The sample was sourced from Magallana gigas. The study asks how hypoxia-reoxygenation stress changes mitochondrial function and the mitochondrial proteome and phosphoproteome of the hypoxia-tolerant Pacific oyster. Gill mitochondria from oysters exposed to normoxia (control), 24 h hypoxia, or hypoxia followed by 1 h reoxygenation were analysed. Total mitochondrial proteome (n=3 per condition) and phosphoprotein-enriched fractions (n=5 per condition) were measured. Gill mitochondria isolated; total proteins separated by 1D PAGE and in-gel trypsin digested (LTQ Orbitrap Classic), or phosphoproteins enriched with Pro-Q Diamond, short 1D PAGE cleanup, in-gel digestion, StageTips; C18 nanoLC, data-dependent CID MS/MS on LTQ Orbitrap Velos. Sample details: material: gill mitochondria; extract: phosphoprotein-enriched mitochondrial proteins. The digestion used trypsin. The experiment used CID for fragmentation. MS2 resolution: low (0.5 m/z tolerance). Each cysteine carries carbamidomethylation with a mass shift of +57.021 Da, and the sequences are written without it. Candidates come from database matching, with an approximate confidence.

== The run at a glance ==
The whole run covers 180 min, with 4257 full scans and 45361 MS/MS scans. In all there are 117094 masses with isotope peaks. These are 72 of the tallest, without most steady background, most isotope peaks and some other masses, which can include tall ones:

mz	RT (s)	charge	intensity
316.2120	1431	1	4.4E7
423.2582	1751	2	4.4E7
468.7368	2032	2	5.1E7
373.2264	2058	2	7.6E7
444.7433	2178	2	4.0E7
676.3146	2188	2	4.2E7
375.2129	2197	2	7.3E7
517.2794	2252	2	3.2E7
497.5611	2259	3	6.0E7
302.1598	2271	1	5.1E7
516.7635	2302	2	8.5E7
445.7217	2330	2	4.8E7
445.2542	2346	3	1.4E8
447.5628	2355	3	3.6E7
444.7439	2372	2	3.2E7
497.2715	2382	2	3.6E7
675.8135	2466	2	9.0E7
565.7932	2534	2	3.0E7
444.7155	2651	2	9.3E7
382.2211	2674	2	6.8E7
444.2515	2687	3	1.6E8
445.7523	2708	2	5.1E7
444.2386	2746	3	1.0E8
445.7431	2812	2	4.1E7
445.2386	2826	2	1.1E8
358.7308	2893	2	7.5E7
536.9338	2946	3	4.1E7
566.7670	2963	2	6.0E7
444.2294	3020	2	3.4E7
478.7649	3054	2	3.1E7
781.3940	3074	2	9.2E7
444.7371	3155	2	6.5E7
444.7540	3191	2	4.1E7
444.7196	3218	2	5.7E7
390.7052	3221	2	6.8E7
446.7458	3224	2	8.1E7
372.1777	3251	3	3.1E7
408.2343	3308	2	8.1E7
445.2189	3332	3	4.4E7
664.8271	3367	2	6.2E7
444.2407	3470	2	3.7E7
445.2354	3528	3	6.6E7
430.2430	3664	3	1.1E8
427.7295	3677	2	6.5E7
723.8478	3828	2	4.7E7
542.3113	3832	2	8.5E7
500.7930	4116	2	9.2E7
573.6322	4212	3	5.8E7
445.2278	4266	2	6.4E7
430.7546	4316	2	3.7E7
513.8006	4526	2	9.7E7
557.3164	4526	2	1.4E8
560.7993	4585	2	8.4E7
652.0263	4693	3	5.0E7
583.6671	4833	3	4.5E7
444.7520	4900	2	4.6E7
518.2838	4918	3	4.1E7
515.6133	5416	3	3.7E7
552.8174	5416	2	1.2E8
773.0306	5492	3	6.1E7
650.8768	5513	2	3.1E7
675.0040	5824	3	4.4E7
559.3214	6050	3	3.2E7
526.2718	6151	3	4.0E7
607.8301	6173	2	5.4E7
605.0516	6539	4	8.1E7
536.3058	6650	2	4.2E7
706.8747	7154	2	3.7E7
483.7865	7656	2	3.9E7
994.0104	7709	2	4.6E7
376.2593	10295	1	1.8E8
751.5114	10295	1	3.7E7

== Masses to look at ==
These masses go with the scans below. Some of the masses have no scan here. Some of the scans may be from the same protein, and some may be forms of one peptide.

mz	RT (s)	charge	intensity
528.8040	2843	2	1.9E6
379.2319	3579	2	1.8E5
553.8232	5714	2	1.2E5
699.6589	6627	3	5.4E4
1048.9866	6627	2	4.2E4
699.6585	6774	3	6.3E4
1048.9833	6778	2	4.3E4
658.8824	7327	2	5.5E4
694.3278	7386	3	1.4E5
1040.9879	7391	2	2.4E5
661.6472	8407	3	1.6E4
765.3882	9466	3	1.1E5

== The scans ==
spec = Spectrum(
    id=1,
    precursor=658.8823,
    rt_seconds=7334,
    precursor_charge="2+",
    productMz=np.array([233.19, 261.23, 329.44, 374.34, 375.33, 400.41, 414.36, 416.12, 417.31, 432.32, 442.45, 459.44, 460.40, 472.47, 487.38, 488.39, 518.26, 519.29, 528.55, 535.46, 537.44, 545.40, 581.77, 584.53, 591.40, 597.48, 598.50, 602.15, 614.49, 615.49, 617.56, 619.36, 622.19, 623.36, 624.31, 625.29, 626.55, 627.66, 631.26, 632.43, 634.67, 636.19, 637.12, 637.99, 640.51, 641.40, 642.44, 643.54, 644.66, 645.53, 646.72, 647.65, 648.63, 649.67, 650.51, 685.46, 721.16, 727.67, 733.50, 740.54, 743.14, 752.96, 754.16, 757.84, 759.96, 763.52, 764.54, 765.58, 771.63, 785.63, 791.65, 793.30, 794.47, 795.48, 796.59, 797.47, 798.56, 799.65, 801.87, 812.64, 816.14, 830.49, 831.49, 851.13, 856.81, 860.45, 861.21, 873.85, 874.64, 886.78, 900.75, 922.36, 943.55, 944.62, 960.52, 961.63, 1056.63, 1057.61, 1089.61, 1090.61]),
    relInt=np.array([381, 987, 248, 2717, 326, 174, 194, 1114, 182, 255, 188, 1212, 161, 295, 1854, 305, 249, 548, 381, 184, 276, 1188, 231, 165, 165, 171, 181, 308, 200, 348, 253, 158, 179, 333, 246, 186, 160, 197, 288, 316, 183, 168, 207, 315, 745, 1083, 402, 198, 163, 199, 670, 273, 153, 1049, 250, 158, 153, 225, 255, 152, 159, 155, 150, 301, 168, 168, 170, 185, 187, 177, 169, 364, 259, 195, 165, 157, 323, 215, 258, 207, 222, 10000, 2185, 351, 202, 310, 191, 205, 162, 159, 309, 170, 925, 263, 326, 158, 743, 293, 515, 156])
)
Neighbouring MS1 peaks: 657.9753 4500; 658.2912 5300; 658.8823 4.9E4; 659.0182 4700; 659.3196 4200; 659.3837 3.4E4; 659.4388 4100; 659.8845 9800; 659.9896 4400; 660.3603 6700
Assignments: a2 233.19, b2 261.23, b3 374.34, b3 M+1 375.33, y7^2+ 416.12, y3 432.32, a4 459.44, b4 487.38, b4 M+1 488.39, y4 519.29, y5 632.43, precursor-H2O^2+ 649.67, y6 733.50, b7 798.56, b7 M+1 799.65, y7 830.49, y7 M+1 831.49, y8 943.55, y8 M+1 944.62, y9 1056.63, y9 M+1 1057.61
Best match: LFLLPTLSEQR (high, 99%)
From: Glycine receptor subunit alphaZ1 (A0A8W8L5G1, Magallana gigas)

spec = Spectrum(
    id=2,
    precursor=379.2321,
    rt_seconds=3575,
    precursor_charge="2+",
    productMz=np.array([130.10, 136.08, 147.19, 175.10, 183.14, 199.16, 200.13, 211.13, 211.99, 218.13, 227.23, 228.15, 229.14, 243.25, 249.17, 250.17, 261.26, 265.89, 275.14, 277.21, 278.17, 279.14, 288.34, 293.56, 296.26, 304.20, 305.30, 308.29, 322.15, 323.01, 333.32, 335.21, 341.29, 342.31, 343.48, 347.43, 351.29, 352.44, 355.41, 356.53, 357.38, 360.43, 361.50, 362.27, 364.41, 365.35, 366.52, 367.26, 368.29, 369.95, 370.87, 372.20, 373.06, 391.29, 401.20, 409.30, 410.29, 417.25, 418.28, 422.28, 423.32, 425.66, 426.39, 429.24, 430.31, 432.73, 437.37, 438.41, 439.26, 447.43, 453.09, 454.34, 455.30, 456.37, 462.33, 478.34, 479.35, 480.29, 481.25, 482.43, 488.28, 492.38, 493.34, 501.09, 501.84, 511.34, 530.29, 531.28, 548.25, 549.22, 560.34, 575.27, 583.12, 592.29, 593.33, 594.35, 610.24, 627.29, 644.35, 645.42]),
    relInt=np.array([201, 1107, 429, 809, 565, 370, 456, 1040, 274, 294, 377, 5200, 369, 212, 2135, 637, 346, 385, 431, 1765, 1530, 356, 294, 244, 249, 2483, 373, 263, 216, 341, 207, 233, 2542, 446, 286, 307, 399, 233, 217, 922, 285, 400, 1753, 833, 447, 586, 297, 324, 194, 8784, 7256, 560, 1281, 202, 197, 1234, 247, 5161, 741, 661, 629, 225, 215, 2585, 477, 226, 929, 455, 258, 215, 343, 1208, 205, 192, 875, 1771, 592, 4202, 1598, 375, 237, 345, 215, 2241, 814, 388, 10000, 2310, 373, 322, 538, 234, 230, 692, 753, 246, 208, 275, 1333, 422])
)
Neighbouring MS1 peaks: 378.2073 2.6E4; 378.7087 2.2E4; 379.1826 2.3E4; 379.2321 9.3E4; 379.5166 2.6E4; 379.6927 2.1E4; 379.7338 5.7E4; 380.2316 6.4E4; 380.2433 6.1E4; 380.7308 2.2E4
Assignments: y1 175.10, a3 200.13, b3 228.15, y2 304.20, b4 341.29, precursor-H2O^2+ 369.95, y3 417.25, y3 M+1 418.28, b5 454.34, b5 M+1 455.30, y4 530.29, y4 M+1 531.28, y6 644.35, y6 M+1 645.42
Best match: LGGLIER (very low, 20%) / LGGLLER (very low, 20%)
The sequence fits with Ile and with Leu.
From: Focadhesin C-terminal domain-containing protein (A0A8W8HME0, Magallana gigas), if the peptide is right

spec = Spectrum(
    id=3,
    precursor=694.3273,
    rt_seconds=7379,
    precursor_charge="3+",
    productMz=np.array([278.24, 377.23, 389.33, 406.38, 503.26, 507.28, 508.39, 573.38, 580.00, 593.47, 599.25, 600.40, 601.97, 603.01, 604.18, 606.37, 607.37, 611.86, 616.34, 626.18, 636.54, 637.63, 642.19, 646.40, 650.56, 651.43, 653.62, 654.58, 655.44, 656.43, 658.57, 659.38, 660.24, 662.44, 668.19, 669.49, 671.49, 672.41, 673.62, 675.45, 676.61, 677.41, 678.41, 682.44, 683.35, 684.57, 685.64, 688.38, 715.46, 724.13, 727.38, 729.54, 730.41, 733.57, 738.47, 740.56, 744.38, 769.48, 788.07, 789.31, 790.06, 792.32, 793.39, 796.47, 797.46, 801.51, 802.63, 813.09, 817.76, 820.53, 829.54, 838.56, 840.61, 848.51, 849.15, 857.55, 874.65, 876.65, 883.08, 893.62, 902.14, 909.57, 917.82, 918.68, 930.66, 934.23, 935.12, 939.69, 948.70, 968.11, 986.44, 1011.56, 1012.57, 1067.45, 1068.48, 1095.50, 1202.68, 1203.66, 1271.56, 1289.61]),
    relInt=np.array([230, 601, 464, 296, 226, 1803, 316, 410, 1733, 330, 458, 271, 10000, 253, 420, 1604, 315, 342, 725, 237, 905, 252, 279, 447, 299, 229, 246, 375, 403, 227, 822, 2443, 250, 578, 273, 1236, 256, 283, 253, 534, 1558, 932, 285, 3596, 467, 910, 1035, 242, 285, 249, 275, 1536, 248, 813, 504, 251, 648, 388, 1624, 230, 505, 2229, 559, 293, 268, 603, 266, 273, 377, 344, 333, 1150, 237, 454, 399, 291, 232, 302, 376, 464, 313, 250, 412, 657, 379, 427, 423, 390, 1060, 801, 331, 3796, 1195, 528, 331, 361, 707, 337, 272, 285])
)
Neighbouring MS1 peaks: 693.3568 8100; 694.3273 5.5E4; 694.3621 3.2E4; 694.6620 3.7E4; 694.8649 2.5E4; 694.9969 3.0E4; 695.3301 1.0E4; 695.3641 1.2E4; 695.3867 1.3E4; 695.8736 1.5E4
Assignments: y2 278.24, y3 406.38, b5 503.26, y4 507.28, y4 M+1 508.39, y5 606.37, y5 M+1 607.37, b6 616.34, b12-H2O^2+ 636.54, y11^2+ 669.49, b13-H2O^2+ 729.54, y12^2+ 733.57, b7 744.38, b14^2+ 788.07, y6 792.32, y6 M+1 793.39, b15^2+ 838.56, b8 857.55, y16^2+ 948.70, b17^2+ 968.11, b9 986.44, y9 1095.50, b12 1289.61
Best match: ANMDALQLEDSTWVTQMK (high, 99%)
From: Sodium/calcium exchanger 3 (CGI_10016450, K1RGC9, Magallana gigas)

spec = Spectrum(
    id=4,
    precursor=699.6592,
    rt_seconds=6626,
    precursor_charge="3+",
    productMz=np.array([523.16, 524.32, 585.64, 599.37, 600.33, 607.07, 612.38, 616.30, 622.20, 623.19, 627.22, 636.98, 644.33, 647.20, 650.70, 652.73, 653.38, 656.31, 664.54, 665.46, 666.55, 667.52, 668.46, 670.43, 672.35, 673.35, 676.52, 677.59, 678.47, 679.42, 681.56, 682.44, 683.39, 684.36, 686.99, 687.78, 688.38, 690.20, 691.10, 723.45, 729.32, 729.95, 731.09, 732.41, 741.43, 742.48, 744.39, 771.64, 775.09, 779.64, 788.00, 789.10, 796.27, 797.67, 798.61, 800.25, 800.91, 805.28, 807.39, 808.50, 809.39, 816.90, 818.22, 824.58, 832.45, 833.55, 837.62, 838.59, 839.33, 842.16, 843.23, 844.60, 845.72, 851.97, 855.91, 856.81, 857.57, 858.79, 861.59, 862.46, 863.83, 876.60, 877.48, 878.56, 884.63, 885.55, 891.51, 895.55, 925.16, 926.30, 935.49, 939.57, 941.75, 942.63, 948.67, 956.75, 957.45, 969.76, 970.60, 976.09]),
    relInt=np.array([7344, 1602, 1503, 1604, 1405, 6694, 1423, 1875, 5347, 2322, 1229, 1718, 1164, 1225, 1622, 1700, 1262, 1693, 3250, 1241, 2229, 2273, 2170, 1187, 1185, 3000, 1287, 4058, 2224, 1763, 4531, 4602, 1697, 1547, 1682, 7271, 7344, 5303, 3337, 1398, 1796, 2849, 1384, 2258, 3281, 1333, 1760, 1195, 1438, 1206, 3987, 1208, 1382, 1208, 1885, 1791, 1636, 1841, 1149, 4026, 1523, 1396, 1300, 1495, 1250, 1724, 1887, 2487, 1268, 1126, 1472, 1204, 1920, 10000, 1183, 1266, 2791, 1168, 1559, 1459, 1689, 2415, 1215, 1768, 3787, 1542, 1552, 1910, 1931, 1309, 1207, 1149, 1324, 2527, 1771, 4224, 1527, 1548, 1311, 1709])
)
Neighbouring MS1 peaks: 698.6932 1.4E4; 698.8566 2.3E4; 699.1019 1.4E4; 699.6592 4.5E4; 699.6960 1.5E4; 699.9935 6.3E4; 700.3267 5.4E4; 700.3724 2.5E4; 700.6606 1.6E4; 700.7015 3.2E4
Compared with scan 3, this peptide measures about 16.00 Da heavier. Shared peaks include scan 3's b6, b7 and b14^2+. Shifted by that mass, divided by the ion's charge: that scan's y4 to 523.16, y5 to 622.20, y6 to 808.50, y11^2+ to 677.59, y12^2+ to 741.43.
Assignments: y4 523.16, y4 M+1 524.32, b6 616.30, y5 622.20, y5 M+1 623.19, y11^2+ 677.59, y12^2+ 741.43, b7 744.39, b14^2+ 788.00, y6 808.50, y6 M+1 809.39, y14^2+ 833.55, y16^2+ 956.75
Best match: ANMDALQLEDSTWVTQM(ox)K (high, 99%)
From: Sodium/calcium exchanger 3 (CGI_10016450, K1RGC9, Magallana gigas)

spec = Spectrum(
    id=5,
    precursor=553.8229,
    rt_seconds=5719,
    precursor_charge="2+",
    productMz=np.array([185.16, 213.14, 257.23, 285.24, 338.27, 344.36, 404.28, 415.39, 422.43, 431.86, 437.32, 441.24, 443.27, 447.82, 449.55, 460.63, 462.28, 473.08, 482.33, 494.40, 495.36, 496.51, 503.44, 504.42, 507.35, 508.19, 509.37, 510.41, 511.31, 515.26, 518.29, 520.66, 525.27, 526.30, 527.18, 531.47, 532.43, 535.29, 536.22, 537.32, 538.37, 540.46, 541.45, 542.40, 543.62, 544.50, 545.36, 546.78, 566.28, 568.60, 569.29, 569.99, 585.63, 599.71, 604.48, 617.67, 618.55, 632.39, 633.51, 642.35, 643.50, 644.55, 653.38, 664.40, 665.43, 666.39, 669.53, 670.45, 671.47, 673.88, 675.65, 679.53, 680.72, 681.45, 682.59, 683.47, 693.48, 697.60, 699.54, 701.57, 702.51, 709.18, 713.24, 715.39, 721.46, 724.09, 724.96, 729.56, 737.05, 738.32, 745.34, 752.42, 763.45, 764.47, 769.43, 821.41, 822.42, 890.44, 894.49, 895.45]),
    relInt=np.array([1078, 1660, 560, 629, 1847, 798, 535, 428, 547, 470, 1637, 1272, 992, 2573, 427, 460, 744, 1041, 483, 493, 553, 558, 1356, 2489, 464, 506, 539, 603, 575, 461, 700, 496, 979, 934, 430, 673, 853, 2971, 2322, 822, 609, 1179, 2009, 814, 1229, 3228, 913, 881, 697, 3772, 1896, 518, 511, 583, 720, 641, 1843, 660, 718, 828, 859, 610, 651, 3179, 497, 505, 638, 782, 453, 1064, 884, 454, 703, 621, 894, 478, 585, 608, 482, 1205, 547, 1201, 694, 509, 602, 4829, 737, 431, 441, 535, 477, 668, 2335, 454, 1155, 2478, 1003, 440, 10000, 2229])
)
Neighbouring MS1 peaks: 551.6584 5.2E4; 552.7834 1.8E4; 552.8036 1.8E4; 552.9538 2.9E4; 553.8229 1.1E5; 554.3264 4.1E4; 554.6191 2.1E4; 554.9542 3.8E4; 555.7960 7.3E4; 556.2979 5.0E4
Assignments: a2 185.16, b2 213.14, y2 338.27, y3 437.32, b4 443.27, y7^2+ 447.82, precursor-H2O^2+ 544.50, b6-NH3 653.38, y5 664.40, y5 M+1 665.43, b6 670.45, b7-NH3 752.42, y6 763.45, y6 M+1 764.47, b7 769.43, y7 894.49, y7 M+1 895.45
Best match: LVMVNLVYR (high, 99%)
From: acid phosphatase (A0A8W8MH88, Magallana gigas)

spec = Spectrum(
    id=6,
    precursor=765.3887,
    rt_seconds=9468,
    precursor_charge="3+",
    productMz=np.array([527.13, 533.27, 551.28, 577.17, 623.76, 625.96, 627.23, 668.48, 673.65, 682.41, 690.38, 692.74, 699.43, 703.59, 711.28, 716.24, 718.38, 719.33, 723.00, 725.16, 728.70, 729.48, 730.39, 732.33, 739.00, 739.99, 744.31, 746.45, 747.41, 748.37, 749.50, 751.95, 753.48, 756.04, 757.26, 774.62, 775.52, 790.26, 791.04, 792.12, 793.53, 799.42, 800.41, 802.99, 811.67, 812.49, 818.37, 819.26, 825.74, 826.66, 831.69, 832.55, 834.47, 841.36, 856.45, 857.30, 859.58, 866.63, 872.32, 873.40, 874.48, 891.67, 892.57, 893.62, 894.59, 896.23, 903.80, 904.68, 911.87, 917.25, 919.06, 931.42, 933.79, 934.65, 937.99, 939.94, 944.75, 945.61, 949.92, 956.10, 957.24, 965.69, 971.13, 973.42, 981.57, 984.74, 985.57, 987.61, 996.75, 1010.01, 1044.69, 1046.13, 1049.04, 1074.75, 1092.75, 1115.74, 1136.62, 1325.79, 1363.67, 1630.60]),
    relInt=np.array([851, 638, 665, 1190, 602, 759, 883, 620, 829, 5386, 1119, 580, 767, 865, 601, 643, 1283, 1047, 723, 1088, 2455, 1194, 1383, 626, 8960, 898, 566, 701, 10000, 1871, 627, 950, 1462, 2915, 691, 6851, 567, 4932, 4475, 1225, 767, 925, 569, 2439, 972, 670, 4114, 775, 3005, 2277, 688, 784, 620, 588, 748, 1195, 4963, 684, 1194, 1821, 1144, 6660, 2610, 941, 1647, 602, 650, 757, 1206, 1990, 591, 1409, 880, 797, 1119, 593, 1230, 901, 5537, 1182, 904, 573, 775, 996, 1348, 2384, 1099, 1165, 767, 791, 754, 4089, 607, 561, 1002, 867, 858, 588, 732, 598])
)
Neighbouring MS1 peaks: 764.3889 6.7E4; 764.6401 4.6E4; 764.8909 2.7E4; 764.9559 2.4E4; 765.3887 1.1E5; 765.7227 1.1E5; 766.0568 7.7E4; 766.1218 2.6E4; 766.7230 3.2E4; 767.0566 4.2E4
Assignments: y5 577.17, b9^2+ 625.96, b10^2+ 682.41, y6 690.38, b5 711.28, b11^2+ 739.00, y7 747.41, y7 M+1 748.37, b12^2+ 774.62, b13^2+ 802.99, y8 818.37, y8 M+1 819.26, b6-H2O 856.45, b6-NH3 857.30, b14^2+ 859.58, b15^2+ 917.25, y9 931.42, b7 973.42, b16^2+ 981.57, y10 1044.69, b17^2+ 1046.13, b18^2+ 1074.75, b8 1136.62, b10 1363.67
Best match: RFFPYYVYNLIAGLDEEGK (high, 99%)
From: Proteasome subunit beta (A0A8W8L850, Magallana gigas)

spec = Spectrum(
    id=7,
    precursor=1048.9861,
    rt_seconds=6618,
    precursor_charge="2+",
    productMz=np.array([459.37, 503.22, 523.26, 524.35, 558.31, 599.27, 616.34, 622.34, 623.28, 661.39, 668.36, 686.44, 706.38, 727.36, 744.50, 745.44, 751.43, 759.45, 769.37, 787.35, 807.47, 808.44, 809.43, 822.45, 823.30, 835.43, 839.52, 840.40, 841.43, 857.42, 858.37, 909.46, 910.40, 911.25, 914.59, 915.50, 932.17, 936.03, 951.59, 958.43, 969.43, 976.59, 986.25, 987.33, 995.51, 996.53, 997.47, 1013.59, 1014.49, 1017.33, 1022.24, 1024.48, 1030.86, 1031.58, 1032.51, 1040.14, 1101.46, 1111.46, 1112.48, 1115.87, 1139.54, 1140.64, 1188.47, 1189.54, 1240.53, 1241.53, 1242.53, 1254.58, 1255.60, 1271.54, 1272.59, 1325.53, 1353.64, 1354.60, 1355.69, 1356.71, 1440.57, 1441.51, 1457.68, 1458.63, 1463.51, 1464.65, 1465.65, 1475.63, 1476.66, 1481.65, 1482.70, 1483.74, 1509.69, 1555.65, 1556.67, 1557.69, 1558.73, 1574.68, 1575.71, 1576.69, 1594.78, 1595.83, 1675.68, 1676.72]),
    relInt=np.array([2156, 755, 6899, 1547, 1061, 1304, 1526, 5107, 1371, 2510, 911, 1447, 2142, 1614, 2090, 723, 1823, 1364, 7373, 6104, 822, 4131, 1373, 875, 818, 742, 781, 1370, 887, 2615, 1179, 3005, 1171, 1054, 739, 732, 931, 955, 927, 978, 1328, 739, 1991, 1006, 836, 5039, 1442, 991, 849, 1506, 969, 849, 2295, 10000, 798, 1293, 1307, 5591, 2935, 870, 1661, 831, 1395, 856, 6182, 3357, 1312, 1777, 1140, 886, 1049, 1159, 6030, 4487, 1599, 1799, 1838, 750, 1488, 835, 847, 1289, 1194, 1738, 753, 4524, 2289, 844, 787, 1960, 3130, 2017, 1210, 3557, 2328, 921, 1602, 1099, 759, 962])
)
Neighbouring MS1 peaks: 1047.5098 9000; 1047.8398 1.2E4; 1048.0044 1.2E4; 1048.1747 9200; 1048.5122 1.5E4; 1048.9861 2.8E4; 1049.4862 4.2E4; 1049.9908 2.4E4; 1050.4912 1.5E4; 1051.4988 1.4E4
The same neutral mass as scan 4, in a different charge state and at about the same time. Shared peaks include that scan's b6, y4, y5 and y6.
Assignments: b5 503.22, y4 523.26, y4 M+1 524.35, b6-NH3 599.27, b6 616.34, y5 622.34, y5 M+1 623.28, b7-NH3 727.36, y6 808.44, y6 M+1 809.43, b8-H2O 839.52, b8-NH3 840.40, b8-NH3 M+1 841.43, b8 857.42, b8 M+1 858.37, y7 909.46, y7 M+1 910.40, a9 958.43, b9-NH3 969.43, y8 996.53, y8 M+1 997.47, y17^2+ 1013.59, precursor-H2O^2+ 1040.14, b10 1101.46, y9 1111.46, y9 M+1 1112.48, b11 1188.47, b11 M+1 1189.54, y10 1240.53, y10 M+1 1241.53, b12-H2O 1271.54, b12-NH3 1272.59, y11 1353.64, y11 M+1 1354.60, b13-H2O 1457.68, y12-NH3 1464.65, y12-NH3 M+1 1465.65, b13 1475.63, b13 M+1 1476.66, y12 1481.65, y12 M+1 1482.70, b14-H2O 1556.67, b14 1574.68, b14 M+1 1575.71, y13 1594.78, y13 M+1 1595.83, b15 1675.68, b15 M+1 1676.72
Best match: ANMDALQLEDSTWVTQM(ox)K (high, 99%)
From: Sodium/calcium exchanger 3 (CGI_10016450, K1RGC9, Magallana gigas)

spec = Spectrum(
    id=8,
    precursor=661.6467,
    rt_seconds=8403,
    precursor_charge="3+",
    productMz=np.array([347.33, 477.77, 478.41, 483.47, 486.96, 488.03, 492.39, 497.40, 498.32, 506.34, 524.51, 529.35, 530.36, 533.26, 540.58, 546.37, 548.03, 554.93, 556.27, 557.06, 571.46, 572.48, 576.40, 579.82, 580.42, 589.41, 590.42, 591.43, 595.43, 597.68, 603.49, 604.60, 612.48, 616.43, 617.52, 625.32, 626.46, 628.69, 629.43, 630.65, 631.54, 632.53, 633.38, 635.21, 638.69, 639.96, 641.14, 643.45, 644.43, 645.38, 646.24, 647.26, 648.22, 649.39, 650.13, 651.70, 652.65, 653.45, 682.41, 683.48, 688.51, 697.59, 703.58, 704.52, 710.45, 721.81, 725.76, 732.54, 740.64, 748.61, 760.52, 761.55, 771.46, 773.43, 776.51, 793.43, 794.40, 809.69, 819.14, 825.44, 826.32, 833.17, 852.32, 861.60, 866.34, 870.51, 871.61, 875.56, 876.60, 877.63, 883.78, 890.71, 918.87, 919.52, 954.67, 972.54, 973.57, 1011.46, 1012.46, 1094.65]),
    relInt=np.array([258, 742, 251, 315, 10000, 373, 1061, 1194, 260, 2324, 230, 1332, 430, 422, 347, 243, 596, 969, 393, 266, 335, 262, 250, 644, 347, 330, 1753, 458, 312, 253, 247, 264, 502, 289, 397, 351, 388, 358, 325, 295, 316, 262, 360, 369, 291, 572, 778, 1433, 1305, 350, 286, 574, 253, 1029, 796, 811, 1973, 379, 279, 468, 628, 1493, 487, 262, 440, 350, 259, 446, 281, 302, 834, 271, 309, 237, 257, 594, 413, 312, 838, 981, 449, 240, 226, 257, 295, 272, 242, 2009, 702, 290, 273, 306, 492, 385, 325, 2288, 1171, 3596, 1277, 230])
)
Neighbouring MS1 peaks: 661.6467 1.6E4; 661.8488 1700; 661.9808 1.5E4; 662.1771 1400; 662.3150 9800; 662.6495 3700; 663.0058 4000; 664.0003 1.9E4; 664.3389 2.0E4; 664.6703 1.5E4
Assignments: y3 347.33, y9^2+ 486.96, b8-H2O^2+ 497.40, b8^2+ 506.34, b9^2+ 554.93, y5 590.42, y5 M+1 591.43, b5 595.43, b12^2+ 697.59, y6 703.58, y6 M+1 704.52, b6 710.45, y7 760.52, y7 M+1 761.55, b14^2+ 819.14, b7 825.44, b7 M+1 826.32, y8 or b15^2+ 875.56, y9 972.54, y9 M+1 973.57, b8 1011.46, b8 M+1 1012.46
Best match: DTHQLDDWPN(deam)GLGWLSK (high, 98%)
From: acid phosphatase (A0A8W8MH88, Magallana gigas)

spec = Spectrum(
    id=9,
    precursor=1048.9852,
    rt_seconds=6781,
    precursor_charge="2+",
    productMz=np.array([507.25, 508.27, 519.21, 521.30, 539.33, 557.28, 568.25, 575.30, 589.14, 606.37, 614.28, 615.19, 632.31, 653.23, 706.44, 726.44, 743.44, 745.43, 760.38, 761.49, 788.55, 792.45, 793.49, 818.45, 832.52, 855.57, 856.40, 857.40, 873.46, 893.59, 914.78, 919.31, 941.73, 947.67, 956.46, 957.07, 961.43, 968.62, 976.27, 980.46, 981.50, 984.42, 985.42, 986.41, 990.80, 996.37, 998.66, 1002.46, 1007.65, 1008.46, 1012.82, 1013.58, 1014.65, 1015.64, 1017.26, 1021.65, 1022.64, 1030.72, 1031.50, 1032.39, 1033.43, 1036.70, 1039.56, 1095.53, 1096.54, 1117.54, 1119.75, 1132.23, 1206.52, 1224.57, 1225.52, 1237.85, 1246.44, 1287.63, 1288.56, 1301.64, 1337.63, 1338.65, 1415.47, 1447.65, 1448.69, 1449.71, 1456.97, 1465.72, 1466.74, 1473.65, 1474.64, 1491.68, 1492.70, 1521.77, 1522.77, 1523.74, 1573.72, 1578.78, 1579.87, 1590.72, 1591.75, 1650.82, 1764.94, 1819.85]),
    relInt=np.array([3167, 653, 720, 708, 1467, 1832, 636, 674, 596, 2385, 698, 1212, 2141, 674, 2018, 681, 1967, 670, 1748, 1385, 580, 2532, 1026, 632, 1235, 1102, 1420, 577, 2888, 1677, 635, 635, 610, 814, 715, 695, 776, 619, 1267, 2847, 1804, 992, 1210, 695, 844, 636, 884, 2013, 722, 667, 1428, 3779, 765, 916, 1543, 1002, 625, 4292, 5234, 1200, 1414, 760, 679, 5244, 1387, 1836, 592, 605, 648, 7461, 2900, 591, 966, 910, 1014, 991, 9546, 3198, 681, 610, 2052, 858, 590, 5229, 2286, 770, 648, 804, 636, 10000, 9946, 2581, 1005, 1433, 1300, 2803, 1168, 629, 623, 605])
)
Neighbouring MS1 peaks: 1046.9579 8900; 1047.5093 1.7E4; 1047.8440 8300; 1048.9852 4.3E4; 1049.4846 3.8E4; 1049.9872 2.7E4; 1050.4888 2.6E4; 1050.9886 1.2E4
Against scan 3, this peptide measures about 16.00 Da heavier. Recurring here: scan 3's y4, y5, y6 and y9. Shifted by that mass: that scan's b5 to 519.21, b6 to 632.31, b7 to 760.38, b8 to 873.46, b9 to 1002.46.
Assignments: y4 507.25, y4 M+1 508.27, b5 519.21, y5 606.37, b6-H2O 614.28, b6-NH3 615.19, b6 632.31, b7-NH3 743.44, b7 760.38, y6 792.45, y6 M+1 793.49, b8-NH3 856.40, b8-NH3 M+1 857.40, b8 873.46, y7 893.59, y16^2+ 956.46, y8 980.46, y8 M+1 981.50, b9-H2O 984.42, b9-NH3 985.42, b9-NH3 M+1 986.41, b9 1002.46, y17^2+ 1013.58, y9 1095.53, y9 M+1 1096.54, b10 1117.54, y10-H2O 1206.52, y10 1224.57, y10 M+1 1225.52, b12-H2O 1287.63, b12-NH3 1288.56, y11 1337.63, y11 M+1 1338.65, y12-H2O 1447.65, y12-NH3 1448.69, y12-NH3 M+1 1449.71, y12 1465.72, y12 M+1 1466.74, b13-H2O 1473.65, b13 1491.68, b13 M+1 1492.70, b14-NH3 1573.72, y13 1578.78, y13 M+1 1579.87, b14 1590.72, b14 M+1 1591.75, y15 1764.94, b16 1819.85
Best match: ANM(ox)DALQLEDSTWVTQMK (high, 99%)
From: Sodium/calcium exchanger 3 (CGI_10016450, K1RGC9, Magallana gigas)

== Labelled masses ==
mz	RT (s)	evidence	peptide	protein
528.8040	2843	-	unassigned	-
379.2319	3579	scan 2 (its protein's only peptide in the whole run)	LGGLIER (only a guess)	Focadhesin C-terminal domain-containing protein (A0A8W8HME0), if the peptide is right (rests on one peptide)
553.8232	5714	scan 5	LVMVNLVYR	acid phosphatase (A0A8W8MH88)
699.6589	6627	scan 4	ANMDALQLEDSTWVTQM(ox)K	Sodium/calcium exchanger 3 (K1RGC9)
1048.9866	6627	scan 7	ANMDALQLEDSTWVTQM(ox)K	Sodium/calcium exchanger 3 (K1RGC9)
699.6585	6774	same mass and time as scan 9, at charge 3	ANM(ox)DALQLEDSTWVTQMK	Sodium/calcium exchanger 3 (K1RGC9)
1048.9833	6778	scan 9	ANM(ox)DALQLEDSTWVTQMK	Sodium/calcium exchanger 3 (K1RGC9)
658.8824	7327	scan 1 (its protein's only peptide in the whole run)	LFLLPTLSEQR	Glycine receptor subunit alphaZ1 (A0A8W8L5G1) (rests on one peptide)
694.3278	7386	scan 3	ANMDALQLEDSTWVTQMK	Sodium/calcium exchanger 3 (K1RGC9)
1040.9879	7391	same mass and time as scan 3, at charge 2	ANMDALQLEDSTWVTQMK	Sodium/calcium exchanger 3 (K1RGC9)
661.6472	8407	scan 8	DTHQLDDWPN(deam)GLGWLSK	acid phosphatase (A0A8W8MH88)
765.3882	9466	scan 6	RFFPYYVYNLIAGLDEEGK	Proteasome subunit beta (A0A8W8L850)

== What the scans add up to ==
- Scans 5 and 8: 2 peptides of acid phosphatase (A0A8W8MH88, Magallana gigas). These scans cover residues 27-35 and 48-64 of its 429 residues.